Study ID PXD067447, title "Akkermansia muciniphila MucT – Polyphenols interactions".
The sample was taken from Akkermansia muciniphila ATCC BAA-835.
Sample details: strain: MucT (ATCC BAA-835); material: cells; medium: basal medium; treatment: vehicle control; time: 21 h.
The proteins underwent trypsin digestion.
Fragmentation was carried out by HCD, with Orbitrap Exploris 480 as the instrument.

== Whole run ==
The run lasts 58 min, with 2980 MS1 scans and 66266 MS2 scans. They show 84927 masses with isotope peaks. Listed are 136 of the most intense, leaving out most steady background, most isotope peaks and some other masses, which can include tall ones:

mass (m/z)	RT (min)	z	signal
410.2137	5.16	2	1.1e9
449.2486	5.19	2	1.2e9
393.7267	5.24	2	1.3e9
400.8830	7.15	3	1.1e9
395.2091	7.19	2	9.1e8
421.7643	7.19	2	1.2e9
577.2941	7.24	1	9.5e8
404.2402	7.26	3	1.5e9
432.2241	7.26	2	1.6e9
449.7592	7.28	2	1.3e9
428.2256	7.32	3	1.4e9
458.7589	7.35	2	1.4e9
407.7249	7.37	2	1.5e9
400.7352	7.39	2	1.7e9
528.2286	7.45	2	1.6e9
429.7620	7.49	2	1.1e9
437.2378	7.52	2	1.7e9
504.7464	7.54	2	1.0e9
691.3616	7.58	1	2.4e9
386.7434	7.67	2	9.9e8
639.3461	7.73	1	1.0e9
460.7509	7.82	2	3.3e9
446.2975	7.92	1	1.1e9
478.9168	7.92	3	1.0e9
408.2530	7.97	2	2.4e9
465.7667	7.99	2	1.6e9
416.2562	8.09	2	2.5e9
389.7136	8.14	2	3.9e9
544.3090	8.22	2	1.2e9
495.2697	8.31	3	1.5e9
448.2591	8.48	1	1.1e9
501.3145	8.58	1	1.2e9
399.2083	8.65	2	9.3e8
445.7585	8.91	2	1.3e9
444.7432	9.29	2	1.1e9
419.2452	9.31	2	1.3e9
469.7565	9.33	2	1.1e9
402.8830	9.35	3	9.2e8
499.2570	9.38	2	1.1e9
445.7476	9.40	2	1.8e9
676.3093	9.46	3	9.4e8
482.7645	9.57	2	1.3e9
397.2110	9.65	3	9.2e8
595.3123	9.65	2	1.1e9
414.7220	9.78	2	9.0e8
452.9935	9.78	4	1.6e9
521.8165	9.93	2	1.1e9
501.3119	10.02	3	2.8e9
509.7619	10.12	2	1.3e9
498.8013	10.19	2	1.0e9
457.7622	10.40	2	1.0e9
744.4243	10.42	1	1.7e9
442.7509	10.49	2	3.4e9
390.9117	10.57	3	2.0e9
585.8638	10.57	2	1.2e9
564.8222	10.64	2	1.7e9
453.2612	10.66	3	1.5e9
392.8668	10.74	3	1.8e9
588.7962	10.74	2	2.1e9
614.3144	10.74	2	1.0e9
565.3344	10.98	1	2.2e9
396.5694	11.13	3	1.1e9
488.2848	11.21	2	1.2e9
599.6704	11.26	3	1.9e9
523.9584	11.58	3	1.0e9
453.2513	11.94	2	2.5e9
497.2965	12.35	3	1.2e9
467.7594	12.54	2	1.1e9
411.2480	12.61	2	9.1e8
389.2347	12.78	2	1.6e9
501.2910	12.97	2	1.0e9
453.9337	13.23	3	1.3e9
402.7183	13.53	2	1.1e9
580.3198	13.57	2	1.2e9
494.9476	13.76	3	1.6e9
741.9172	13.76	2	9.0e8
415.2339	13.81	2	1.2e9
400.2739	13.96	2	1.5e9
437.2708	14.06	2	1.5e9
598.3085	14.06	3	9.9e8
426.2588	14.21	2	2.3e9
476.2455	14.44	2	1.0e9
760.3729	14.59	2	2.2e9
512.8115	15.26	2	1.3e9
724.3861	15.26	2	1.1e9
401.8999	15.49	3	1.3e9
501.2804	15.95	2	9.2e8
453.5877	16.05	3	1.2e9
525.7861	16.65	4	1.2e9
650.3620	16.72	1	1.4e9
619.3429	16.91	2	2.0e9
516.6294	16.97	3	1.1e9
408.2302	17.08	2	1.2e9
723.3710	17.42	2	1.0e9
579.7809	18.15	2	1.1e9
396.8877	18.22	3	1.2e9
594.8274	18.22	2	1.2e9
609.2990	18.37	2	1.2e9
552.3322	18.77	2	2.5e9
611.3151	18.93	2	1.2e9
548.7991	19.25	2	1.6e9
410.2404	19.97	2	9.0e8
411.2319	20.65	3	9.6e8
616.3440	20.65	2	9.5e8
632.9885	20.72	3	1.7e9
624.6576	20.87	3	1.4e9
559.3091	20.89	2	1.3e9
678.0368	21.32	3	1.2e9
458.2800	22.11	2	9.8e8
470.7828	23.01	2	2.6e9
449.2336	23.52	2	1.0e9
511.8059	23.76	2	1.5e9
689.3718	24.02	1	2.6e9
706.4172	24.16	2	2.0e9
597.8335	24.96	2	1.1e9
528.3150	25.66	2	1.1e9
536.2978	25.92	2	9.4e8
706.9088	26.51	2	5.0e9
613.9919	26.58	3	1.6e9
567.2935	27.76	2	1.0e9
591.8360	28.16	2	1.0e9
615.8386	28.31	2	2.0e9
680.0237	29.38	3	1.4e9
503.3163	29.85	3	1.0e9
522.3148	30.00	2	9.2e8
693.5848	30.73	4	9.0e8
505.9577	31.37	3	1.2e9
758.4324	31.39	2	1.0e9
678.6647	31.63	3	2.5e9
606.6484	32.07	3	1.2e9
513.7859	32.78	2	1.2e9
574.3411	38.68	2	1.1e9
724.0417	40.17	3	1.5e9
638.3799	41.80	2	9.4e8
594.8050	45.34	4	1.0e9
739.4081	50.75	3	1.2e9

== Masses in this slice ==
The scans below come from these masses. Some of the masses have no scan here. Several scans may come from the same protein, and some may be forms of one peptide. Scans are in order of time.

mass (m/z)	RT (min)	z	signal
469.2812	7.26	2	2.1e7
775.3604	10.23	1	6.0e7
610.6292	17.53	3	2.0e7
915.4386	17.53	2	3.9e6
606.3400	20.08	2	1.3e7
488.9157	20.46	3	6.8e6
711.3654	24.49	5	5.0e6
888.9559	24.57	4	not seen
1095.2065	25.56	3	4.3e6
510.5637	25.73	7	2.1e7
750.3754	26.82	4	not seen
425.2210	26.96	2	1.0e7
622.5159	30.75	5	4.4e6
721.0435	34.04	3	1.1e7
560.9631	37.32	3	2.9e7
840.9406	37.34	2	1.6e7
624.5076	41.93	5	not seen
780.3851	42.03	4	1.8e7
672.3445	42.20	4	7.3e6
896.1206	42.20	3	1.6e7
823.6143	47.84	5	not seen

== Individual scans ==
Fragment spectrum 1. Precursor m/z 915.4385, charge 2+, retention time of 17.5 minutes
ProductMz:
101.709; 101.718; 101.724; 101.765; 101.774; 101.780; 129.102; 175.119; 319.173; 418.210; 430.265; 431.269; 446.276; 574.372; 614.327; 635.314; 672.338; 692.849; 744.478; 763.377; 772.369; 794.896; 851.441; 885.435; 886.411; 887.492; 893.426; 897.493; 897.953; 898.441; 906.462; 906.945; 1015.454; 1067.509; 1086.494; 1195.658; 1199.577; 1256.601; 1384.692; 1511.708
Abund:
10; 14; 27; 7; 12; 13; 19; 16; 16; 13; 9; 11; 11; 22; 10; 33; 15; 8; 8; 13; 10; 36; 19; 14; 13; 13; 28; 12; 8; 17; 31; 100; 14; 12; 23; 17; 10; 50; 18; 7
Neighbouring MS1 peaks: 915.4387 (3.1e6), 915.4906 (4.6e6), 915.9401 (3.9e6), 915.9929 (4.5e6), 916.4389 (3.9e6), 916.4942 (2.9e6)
Interpretation: TQIRDVCNHPAFEGSR
Confidence: fairly high
From: 3'-phosphate/5'-hydroxy nucleic acid ligase (Amuc_0909, B2UQK6)
Fragment annotation: 319.173 [y(3)+], 175.119 [y(1)+], 763.377 [y(7)+], 1067.509 [b(9)+], 614.327 [b(5)+], 1511.708 [b(13)+]

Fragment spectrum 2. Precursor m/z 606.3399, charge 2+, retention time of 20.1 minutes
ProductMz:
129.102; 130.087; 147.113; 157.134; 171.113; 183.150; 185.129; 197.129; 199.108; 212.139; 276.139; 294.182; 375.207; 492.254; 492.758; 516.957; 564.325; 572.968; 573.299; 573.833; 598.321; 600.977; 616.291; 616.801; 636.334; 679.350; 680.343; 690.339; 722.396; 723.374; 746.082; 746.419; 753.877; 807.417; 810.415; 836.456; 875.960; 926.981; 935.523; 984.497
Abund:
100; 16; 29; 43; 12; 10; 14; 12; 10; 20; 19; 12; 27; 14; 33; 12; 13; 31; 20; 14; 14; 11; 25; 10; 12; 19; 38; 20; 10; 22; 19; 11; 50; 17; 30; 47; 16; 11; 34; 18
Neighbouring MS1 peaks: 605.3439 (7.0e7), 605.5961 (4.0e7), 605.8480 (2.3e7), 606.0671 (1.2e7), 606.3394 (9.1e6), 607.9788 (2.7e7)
Interpretation: KTLYEIVMSK
Confidence: low
From: Recombinase RecT (CXT95_01150, A0AAX0WNA1), if the peptide is right
Fragment annotation: 129.102 [y(1)-H2O+], 147.113 [y(1)+], 212.139 [b(2)-H2O+], 130.087 [y(1)-NH3+]
Further peaks fit a co-eluting peptide: M(+15.99)KVLSSLASMK, charge 2, m/z 605.83; its peaks: 276.139 [b(2)+], 375.207 [b(3)+], 636.334 [y(6)+], 723.374 [y(7)+], 836.456 [y(8)+], 935.523 [y(9)+]

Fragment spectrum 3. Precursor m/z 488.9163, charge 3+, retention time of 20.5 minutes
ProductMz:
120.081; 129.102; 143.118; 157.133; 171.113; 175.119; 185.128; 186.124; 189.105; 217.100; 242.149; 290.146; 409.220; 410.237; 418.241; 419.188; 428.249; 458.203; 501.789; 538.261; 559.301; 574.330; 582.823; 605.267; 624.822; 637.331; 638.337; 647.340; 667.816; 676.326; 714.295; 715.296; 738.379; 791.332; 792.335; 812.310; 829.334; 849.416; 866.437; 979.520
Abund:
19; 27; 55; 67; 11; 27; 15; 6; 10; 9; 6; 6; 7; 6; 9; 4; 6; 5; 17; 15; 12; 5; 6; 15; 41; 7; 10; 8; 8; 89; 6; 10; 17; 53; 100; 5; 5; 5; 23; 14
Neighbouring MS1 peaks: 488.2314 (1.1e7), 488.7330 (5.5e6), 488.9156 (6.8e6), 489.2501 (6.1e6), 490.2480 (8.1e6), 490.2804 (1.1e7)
Interpretation: ICMDVLRTDKDR
Confidence: high
From: 3'-phosphate/5'-hydroxy nucleic acid ligase (Amuc_0909, B2UQK6)
Fragment annotation: 676.326 [y(11)++], 624.822 [y(10)++], 175.119 [y(1)+], 501.789 [y(8)++], 559.301 [y(9)++], 189.105 [a(2)+], 418.241 [y(3)+], 217.100 [b(2)+], 667.816 [y(11)-NH3++], 290.146 [y(2)+]
Further peaks fit a co-eluting peptide: GIEGKIQTVEYAR, charge 3, m/z 488.60; its peaks: 171.113 [b(2)+], 409.220 [y(3)+], 538.261 [y(4)+], 637.331 [y(5)+], 738.379 [y(6)+], 866.437 [y(7)+], 979.520 [y(8)+]

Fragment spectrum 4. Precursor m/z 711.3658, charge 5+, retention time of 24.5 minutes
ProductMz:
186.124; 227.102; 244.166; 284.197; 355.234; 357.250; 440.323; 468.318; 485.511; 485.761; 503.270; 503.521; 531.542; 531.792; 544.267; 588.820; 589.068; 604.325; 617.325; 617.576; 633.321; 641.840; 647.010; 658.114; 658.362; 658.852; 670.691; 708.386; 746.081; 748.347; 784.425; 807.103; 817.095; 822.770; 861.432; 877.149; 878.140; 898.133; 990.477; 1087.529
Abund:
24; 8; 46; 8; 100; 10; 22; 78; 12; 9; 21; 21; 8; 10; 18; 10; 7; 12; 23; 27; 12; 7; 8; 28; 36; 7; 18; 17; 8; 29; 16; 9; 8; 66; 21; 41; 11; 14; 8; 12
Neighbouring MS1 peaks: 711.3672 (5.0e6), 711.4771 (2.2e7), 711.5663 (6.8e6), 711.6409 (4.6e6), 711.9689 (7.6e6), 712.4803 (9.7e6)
Interpretation: LRERVPSGMHARPSVHQALLDDPELDEEISR
Confidence: fairly high
From: 3'-phosphate/5'-hydroxy nucleic acid ligase (Amuc_0909, B2UQK6)
Fragment annotation: 822.770 [b(22)+++], 748.347 [y(6)+], 861.432 [y(7)+], 544.267 [y(9)++], 670.691 [b(18)+++], 708.386 [b(19)+++], 784.425 [b(21)+++], 898.133 [b(24)+++], 1087.529 [y(9)+], 604.325 [b(16)+++], 633.321 [y(5)+], 647.010 [b(17)+++], 990.477 [y(8)+], 746.081 [b(20)+++]

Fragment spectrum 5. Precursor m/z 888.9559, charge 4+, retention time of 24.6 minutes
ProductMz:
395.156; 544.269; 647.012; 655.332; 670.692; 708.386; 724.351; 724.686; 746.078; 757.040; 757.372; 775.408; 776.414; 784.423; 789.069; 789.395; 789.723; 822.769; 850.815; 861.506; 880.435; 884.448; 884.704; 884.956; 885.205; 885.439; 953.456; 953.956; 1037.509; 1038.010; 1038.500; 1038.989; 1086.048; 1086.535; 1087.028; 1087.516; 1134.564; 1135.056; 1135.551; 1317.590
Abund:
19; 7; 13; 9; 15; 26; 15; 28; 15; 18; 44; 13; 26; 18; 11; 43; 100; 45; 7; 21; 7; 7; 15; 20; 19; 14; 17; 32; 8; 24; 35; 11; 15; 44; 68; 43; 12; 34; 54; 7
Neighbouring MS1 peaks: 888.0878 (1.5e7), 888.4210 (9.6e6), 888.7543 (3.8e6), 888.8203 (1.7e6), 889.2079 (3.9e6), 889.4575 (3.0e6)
The same neutral mass as scan 4, at another charge and at about the same time. The peaks in common include scan 4's b(17)+++, b(18)+++, b(19)+++, b(20)+++, b(21)+++, b(22)+++, y(9)+ and y(9)++.
Interpretation: LRERVPSGMHARPSVHQALLDDPELDEEISR
Confidence: low
From: 3'-phosphate/5'-hydroxy nucleic acid ligase (Amuc_0909, B2UQK6), if the peptide is right
Fragment annotation: 822.769 [b(22)+++], 789.395 [y(28)++++], 1087.516 [y(9)+], 708.386 [b(19)+++], 884.956 [precursor-NH3++++ isotope], 885.205 [precursor-NH3++++ 2nd isotope], 784.423 [b(21)+++], 670.692 [b(18)+++], 884.704 [precursor-NH3++++], 746.078 [b(20)+++], 647.012 [b(17)+++], 884.448 [precursor-H2O++++], 544.269 [y(9)++], 1317.590 [y(11)+]

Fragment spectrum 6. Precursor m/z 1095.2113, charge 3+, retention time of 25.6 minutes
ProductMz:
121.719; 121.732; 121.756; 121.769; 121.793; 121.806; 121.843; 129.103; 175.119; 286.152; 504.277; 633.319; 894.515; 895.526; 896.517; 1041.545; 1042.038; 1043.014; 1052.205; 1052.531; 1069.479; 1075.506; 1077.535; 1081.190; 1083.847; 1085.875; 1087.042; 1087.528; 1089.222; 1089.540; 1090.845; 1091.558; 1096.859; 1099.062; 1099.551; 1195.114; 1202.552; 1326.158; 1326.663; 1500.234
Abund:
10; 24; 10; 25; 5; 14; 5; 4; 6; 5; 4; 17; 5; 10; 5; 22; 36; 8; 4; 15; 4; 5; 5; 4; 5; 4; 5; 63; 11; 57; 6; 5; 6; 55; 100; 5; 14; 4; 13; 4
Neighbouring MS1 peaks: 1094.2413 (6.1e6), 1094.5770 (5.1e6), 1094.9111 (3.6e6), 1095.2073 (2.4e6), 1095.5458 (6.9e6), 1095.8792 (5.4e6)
Interpretation: ERVPSGMHARPSVHQALLDDPELDEEISR
Confidence: low
From: 3'-phosphate/5'-hydroxy nucleic acid ligase (Amuc_0909, B2UQK6), if the peptide is right
Fragment annotation: 1087.528 [y(9)+], 1089.540 [precursor-NH3+++], 1099.062 [b(20)++], 1042.038 [b(19)++ isotope], 1041.545 [b(19)++], 633.319 [y(5)+], 1202.552 [y(10)+], 1089.222 [precursor-H2O+++], 175.119 [y(1)+], 286.152 [b(2)+], 504.277 [y(4)+], 1326.158 [b(24)++]

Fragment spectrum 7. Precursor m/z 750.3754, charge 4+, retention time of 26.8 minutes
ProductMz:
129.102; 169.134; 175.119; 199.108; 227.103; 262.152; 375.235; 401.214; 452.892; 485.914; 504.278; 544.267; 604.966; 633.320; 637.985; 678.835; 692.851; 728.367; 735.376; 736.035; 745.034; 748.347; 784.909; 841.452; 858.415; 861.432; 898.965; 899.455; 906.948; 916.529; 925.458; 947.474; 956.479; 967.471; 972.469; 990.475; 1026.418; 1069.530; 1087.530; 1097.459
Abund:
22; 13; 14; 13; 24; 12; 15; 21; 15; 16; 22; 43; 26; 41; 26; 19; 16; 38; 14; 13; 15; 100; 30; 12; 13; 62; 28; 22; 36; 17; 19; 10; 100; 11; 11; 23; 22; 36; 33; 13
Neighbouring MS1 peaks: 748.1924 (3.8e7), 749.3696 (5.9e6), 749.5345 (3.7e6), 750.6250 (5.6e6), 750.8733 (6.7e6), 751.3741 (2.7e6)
Against scan 4, the neutral mass is about 554.32 Da lighter. Shared peaks include that scan's y(5)+, y(6)+, y(7)+, y(8)+, y(9)+ and y(9)++. Moved by the same mass, divided by the ion's charge: that scan's b(18)+++ to 485.914 (b(14)+++ here), b(22)+++ to 637.985 (b(18)+++ here).
Interpretation: VPSGMHARPSVHQALLDDPELDEEISR
Confidence: high
From: 3'-phosphate/5'-hydroxy nucleic acid ligase (Amuc_0909, B2UQK6)
Fragment annotation: 748.347 [y(6)+], 956.479 [b(18)++], 861.432 [y(7)+], 544.267 [y(9)++], 633.320 [y(5)+], 728.367 [b(14)++], 1069.530 [b(20)++], 1087.530 [y(9)+], 784.909 [b(15)++], 898.965 [b(17)++], 637.985 [b(18)+++], 227.103 [internal-PE], 990.475 [y(8)+], 504.278 [y(4)+], 485.914 [b(14)+++], 692.851 [b(13)++], 375.235 [y(3)+], 175.119 [y(1)+], 199.108 [internal-PE-CO], 169.134 [a(2)+], 841.452 [b(16)++], 262.152 [y(2)+], 972.469 [y(8)-H2O+], 947.474 [b(18)-H2O++]

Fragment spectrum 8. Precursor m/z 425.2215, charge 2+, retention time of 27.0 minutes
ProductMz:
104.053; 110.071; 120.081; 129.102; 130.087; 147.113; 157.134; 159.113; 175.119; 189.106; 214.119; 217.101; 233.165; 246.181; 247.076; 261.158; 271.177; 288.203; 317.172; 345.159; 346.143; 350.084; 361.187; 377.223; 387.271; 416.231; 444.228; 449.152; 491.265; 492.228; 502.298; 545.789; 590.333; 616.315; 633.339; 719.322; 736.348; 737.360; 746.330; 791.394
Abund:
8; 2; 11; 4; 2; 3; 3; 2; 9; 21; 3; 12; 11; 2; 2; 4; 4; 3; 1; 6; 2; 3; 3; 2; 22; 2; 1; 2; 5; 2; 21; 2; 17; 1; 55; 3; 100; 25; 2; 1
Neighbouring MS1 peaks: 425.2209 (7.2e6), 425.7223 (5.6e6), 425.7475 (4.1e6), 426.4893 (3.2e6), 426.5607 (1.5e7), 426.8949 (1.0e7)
Against scan 3, the neutral mass is about 615.30 Da lighter. Shared peaks include scan 3's b(2)+ and y(1)+. Moved by the same mass, divided by the ion's charge: that scan's y(10)++ to 317.172 (y(5)++ here).
Interpretation: ICMDVLR
Confidence: high
From: 3'-phosphate/5'-hydroxy nucleic acid ligase (Amuc_0909, B2UQK6)
Fragment annotation: 736.348 [y(6)+], 633.339 [y(5)+], 387.271 [y(3)+], 189.106 [a(2)+], 502.298 [y(4)+], 217.101 [b(2)+], 175.119 [y(1)+], 104.053 [imm(M)], 271.177 [y(2)-NH3+], 350.084 [internal-CMD], 288.203 [y(2)+], 719.322 [y(6)-NH3+], 449.152 [internal-CMDV], 346.143 [internal-MDV], 247.076 [internal-MD], 317.172 [y(5)++], 616.315 [y(5)-NH3+]

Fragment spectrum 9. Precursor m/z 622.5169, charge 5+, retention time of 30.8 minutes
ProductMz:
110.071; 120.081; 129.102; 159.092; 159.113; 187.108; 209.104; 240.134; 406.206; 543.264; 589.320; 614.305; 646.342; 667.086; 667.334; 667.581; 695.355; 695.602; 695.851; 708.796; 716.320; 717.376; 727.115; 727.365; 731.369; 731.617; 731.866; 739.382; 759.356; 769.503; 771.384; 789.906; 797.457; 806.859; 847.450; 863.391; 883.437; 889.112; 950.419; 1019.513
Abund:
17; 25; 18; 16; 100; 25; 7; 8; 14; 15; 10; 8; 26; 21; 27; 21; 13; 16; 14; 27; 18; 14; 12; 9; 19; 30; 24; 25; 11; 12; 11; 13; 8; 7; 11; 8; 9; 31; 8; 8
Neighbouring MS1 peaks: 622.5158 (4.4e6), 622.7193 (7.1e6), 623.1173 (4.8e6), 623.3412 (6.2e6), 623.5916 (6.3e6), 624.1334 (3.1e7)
Interpretation: SVGSLGGGNHFIEIAQGKEHAFLCIHSGSR
Confidence: fairly high
From: 3'-phosphate/5'-hydroxy nucleic acid ligase (Amuc_0909, B2UQK6)
Fragment annotation: 159.113 [a(2)+], 889.112 [y(25)+++], 187.108 [b(2)+], 120.081 [imm(F)], 110.071 [imm(H)], 543.264 [y(5)+], 406.206 [y(4)+], 771.384 [y(14)++], 759.356 [y(7)+], 614.305 [y(11)++], 1019.513 [y(9)+]

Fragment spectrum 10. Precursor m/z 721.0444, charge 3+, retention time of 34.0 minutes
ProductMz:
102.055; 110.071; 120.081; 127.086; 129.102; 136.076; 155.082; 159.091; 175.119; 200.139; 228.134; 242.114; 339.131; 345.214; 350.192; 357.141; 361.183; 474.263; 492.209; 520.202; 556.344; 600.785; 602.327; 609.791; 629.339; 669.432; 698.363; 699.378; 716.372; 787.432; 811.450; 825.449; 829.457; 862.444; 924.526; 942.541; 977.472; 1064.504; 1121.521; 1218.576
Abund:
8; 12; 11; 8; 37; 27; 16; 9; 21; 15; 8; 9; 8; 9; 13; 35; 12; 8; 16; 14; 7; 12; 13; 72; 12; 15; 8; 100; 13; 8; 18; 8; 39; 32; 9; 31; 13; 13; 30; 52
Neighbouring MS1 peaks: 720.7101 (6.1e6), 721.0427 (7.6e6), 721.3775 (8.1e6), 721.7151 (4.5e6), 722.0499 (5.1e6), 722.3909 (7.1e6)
Interpretation: unidentified

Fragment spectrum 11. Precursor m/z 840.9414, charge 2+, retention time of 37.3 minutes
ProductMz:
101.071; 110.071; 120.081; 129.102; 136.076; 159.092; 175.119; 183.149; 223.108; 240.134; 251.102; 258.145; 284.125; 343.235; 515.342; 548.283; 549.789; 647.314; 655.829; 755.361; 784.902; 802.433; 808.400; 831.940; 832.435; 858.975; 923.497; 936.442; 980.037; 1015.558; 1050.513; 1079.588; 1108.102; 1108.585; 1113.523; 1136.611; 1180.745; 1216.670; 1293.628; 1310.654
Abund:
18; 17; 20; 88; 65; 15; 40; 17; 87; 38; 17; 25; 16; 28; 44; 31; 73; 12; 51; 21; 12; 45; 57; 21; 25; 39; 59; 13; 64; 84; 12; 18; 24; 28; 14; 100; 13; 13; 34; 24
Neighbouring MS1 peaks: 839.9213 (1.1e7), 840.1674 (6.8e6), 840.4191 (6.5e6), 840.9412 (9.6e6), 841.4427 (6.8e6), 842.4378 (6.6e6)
Interpretation: LSGLPDFSSFDARLR
Confidence: fairly high
From: 3'-phosphate/5'-hydroxy nucleic acid ligase (Amuc_0909, B2UQK6)
Fragment annotation: 549.789 [y(9)++], 655.829 [y(11)++], 515.342 [y(4)+], 175.119 [y(1)+], 240.134 [b(3)-H2O+], 1293.628 [y(11)-NH3+], 258.145 [b(3)+], 832.435 [precursor-H2O++ isotope], 1310.654 [y(11)+], 831.940 [precursor-H2O++], 120.081 [imm(F)], 647.314 [y(11)-NH3++]

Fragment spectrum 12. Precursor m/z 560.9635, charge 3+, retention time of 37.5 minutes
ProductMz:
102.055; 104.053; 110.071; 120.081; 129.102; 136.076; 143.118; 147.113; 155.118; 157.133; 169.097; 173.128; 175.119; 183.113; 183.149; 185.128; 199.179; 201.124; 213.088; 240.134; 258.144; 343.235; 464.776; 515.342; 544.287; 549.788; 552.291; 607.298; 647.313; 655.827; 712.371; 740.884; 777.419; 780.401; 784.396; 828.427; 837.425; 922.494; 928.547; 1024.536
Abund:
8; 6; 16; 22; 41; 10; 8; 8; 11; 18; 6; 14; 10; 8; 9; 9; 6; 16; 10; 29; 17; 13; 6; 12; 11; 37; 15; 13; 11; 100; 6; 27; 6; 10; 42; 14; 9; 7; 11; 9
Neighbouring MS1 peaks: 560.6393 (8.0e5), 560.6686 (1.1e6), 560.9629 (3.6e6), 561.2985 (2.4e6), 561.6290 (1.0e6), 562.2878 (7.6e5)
Same neutral mass as scan 11, at another charge and at about the same time. Recurring here: scan 11's b(3)+, y(1)+, y(4)+, y(9)++ and y(11)++.
Interpretation: LSGLPDFSSFDARLR
Confidence: high
From: 3'-phosphate/5'-hydroxy nucleic acid ligase (Amuc_0909, B2UQK6)
Fragment annotation: 655.827 [y(11)++], 784.396 [y(14)++], 549.788 [y(9)++], 240.134 [b(3)-H2O+], 740.884 [y(13)++], 120.081 [imm(F)], 258.144 [b(3)+], 201.124 [b(2)+], 173.128 [a(2)+], 607.298 [y(10)++], 515.342 [y(4)+], 647.313 [y(11)-NH3++], 213.088 [internal-PD], 175.119 [y(1)+], 183.113 [b(2)-H2O+], 712.371 [y(12)++]

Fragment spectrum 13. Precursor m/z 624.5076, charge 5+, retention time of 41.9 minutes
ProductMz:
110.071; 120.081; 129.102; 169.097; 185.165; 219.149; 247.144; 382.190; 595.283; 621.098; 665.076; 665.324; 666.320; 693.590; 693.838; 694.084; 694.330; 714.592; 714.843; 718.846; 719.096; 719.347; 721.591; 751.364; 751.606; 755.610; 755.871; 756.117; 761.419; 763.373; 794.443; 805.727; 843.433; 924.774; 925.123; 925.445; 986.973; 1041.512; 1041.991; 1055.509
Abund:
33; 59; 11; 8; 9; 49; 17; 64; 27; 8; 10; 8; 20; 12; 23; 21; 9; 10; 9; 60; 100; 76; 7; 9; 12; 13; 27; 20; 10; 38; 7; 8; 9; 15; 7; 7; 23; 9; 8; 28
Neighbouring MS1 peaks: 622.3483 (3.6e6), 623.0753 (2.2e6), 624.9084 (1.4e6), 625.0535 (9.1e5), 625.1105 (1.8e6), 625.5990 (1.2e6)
Interpretation: VFTDELEDLARTQIRDVCNHPAFEGSR
Confidence: low
From: 3'-phosphate/5'-hydroxy nucleic acid ligase (Amuc_0909, B2UQK6), if the peptide is right
Fragment annotation: 382.190 [y(7)++], 120.081 [imm(F)], 219.149 [a(2)+], 763.373 [y(7)+], 110.071 [imm(H)], 595.283 [y(5)+], 666.320 [y(6)+], 247.144 [b(2)+], 751.364 [b(13)-NH3++], 621.098 [precursor-NH3^5]

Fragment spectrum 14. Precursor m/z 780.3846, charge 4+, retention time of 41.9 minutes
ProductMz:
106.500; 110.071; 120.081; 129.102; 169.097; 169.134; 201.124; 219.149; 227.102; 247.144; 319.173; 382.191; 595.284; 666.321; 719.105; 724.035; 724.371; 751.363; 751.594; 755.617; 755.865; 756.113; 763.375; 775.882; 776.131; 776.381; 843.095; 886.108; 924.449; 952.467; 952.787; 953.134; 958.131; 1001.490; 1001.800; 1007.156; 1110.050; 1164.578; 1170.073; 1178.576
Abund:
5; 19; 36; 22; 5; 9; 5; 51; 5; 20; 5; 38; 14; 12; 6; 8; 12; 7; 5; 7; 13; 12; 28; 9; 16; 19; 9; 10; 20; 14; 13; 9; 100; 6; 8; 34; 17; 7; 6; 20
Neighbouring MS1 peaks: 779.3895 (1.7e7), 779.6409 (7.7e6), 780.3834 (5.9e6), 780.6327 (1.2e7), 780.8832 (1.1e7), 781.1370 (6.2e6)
Interpretation: VFTDELEDLARTQIRDVCNHPAFEGSR
Confidence: fairly high
From: 3'-phosphate/5'-hydroxy nucleic acid ligase (Amuc_0909, B2UQK6)
Fragment annotation: 958.131 [y(25)+++], 219.149 [a(2)+], 382.191 [y(7)++], 120.081 [imm(F)], 1007.156 [y(26)+++], 763.375 [y(7)+], 924.449 [y(24)+++], 1178.576 [b(20)++], 247.144 [b(2)+], 110.071 [imm(H)], 776.381 [precursor-NH3++++ isotope], 1110.050 [b(19)++], 776.131 [precursor-NH3++++], 595.284 [y(5)+], 755.865 [y(26)++++ isotope], 724.371 [y(19)+++ isotope], 666.321 [y(6)+], 756.113 [y(26)++++ 2nd isotope], 886.108 [y(23)+++], 775.882 [precursor-H2O++++], 843.095 [y(22)+++], 953.134 [b(25)+++], 724.035 [y(19)+++], 755.617 [y(26)++++], 751.363 [b(13)-NH3++], 1170.073 [b(20)-NH3++], 319.173 [y(3)+], 169.097 [internal-PA]

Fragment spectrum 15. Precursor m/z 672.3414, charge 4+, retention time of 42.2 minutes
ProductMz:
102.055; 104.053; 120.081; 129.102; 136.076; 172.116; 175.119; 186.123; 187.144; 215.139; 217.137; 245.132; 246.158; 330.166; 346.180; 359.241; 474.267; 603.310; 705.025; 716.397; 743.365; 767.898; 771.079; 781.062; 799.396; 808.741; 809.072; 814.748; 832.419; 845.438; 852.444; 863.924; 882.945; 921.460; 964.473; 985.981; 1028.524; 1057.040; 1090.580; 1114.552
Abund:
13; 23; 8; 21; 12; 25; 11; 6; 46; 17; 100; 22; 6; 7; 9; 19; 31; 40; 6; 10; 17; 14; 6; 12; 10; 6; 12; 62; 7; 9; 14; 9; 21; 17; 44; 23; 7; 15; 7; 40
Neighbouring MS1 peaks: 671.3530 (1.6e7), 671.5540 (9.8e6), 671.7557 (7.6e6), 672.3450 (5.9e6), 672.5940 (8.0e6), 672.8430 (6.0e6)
Interpretation: MITIDGKYTEARVFTDELEDLAR
Confidence: high
From: 3'-phosphate/5'-hydroxy nucleic acid ligase (Amuc_0909, B2UQK6)
Fragment annotation: 217.137 [a(2)+], 814.748 [y(21)+++], 187.144 [internal-IT-CO], 964.473 [y(16)++], 603.310 [y(5)+], 1114.552 [y(19)++], 474.267 [y(4)+], 985.981 [b(17)++], 104.053 [imm(M)], 245.132 [b(2)+], 882.945 [y(15)++], 359.241 [y(3)+], 743.365 [y(19)+++], 215.139 [internal-IT], 921.460 [b(16)++], 1057.040 [y(18)++], 852.444 [y(22)+++], 767.898 [y(13)++], 102.055 [imm(E)], 781.062 [y(20)+++], 136.076 [imm(Y)], 175.119 [y(1)+], 716.397 [y(6)+], 346.180 [b(3)+], 845.438 [y(7)+], 120.081 [imm(F)], 832.419 [y(14)++], 1028.524 [y(17)++], 330.166 [internal-TID], 186.123 [internal-GK], 246.158 [y(2)+], 705.025 [y(18)+++]

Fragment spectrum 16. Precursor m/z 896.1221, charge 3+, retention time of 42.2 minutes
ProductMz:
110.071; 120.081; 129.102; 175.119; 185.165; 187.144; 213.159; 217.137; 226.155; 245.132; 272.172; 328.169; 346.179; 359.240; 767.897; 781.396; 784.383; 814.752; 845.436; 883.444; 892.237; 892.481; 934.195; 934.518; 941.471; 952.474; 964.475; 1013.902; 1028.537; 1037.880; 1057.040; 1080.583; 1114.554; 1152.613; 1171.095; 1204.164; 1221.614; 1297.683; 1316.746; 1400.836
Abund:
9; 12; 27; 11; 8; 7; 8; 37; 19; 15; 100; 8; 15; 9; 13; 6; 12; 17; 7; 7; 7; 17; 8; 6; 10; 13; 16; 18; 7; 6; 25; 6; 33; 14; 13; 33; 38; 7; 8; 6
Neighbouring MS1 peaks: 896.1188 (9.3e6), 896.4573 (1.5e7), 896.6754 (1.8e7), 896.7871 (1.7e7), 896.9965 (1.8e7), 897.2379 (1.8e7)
The same neutral mass as scan 15, in a different charge state and at about the same time. Recurring here: that scan's b(3)+, y(1)+, y(3)+, y(7)+, y(13)++, y(16)++, y(18)++ and y(19)++.
Interpretation: MITIDGKYTEARVFTDELEDLAR
Confidence: fairly high
From: 3'-phosphate/5'-hydroxy nucleic acid ligase (Amuc_0909, B2UQK6)
Fragment annotation: 1221.614 [y(21)++], 217.137 [a(2)+], 1114.554 [y(19)++], 1057.040 [y(18)++], 964.475 [y(16)++], 245.132 [b(2)+], 346.179 [b(3)+], 1171.095 [y(20)++], 767.897 [y(13)++], 120.081 [imm(F)], 175.119 [y(1)+], 359.240 [y(3)+], 328.169 [b(3)-H2O+], 845.436 [y(7)+]

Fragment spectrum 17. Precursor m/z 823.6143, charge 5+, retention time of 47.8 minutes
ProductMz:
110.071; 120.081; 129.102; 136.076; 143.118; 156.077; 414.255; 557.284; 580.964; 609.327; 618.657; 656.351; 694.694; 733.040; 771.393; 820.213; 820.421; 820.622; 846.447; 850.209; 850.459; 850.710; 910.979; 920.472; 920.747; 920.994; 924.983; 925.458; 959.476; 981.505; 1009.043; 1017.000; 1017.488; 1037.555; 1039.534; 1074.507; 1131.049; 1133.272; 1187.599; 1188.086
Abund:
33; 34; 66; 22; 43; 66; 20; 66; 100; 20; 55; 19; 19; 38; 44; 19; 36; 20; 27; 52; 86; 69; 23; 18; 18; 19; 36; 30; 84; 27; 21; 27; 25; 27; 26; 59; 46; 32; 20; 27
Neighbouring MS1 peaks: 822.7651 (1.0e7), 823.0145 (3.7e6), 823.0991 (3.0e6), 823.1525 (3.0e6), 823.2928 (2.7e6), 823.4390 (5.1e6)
Interpretation: ERVPSGMHARPSVHQALLDDPELDEEISRICMDVLR
Confidence: low
From: 3'-phosphate/5'-hydroxy nucleic acid ligase (Amuc_0909, B2UQK6), if the peptide is right
Fragment annotation: 580.964 [b(16)+++], 959.476 [y(16)++], 557.284 [b(15)+++], 1074.507 [y(18)++], 618.657 [b(17)+++], 1131.049 [y(19)++], 771.393 [b(14)++], 733.040 [b(20)+++], 820.421 [precursor-NH3^5 isotope], 110.071 [imm(H)], 1017.000 [y(17)++], 1187.599 [y(20)++], 820.622 [precursor-NH3^5 2nd isotope], 656.351 [b(18)+++], 694.694 [b(19)+++], 820.213 [precursor-NH3^5]

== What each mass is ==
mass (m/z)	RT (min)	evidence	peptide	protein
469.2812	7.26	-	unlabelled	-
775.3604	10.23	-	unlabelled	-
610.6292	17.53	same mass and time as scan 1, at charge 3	TQIRDVCNHPAFEGSR	3'-phosphate/5'-hydroxy nucleic acid ligase (B2UQK6)
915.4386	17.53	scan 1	TQIRDVCNHPAFEGSR	3'-phosphate/5'-hydroxy nucleic acid ligase (B2UQK6)
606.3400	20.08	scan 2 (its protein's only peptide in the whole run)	KTLYEIVMSK (uncertain)	Recombinase RecT (A0AAX0WNA1), if the peptide is right (rests on one peptide)
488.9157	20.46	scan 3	ICMDVLRTDKDR	3'-phosphate/5'-hydroxy nucleic acid ligase (B2UQK6)
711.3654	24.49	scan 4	LRERVPSGMHARPSVHQALLDDPELDEEISR	3'-phosphate/5'-hydroxy nucleic acid ligase (B2UQK6)
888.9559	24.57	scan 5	LRERVPSGMHARPSVHQALLDDPELDEEISR (uncertain)	3'-phosphate/5'-hydroxy nucleic acid ligase (B2UQK6), if the peptide is right
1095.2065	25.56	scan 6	ERVPSGMHARPSVHQALLDDPELDEEISR (uncertain)	3'-phosphate/5'-hydroxy nucleic acid ligase (B2UQK6), if the peptide is right
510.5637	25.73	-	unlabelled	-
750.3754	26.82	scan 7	VPSGMHARPSVHQALLDDPELDEEISR	3'-phosphate/5'-hydroxy nucleic acid ligase (B2UQK6)
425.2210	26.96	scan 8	ICMDVLR	3'-phosphate/5'-hydroxy nucleic acid ligase (B2UQK6)
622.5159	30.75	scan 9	SVGSLGGGNHFIEIAQGKEHAFLCIHSGSR	3'-phosphate/5'-hydroxy nucleic acid ligase (B2UQK6)
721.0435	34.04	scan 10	unlabelled	-
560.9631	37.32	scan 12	LSGLPDFSSFDARLR	3'-phosphate/5'-hydroxy nucleic acid ligase (B2UQK6)
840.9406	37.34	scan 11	LSGLPDFSSFDARLR	3'-phosphate/5'-hydroxy nucleic acid ligase (B2UQK6)
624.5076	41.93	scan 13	VFTDELEDLARTQIRDVCNHPAFEGSR (uncertain)	3'-phosphate/5'-hydroxy nucleic acid ligase (B2UQK6), if the peptide is right
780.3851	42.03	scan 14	VFTDELEDLARTQIRDVCNHPAFEGSR	3'-phosphate/5'-hydroxy nucleic acid ligase (B2UQK6)
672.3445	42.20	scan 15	MITIDGKYTEARVFTDELEDLAR	3'-phosphate/5'-hydroxy nucleic acid ligase (B2UQK6)
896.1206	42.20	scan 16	MITIDGKYTEARVFTDELEDLAR	3'-phosphate/5'-hydroxy nucleic acid ligase (B2UQK6)
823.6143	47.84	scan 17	ERVPSGMHARPSVHQALLDDPELDEEISRICMDVLR (uncertain)	3'-phosphate/5'-hydroxy nucleic acid ligase (B2UQK6), if the peptide is right

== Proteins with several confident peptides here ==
- Scans 1, 3, 4, 7, 8, 9, 11, 12, 14, 15 and 16: 9 peptides of 3'-phosphate/5'-hydroxy nucleic acid ligase (Amuc_0909, B2UQK6). These scans cover residues 1-39, 83-138 and 142-171 of its 371 residues. Scans 5, 6, 13 and 17 may belong here too.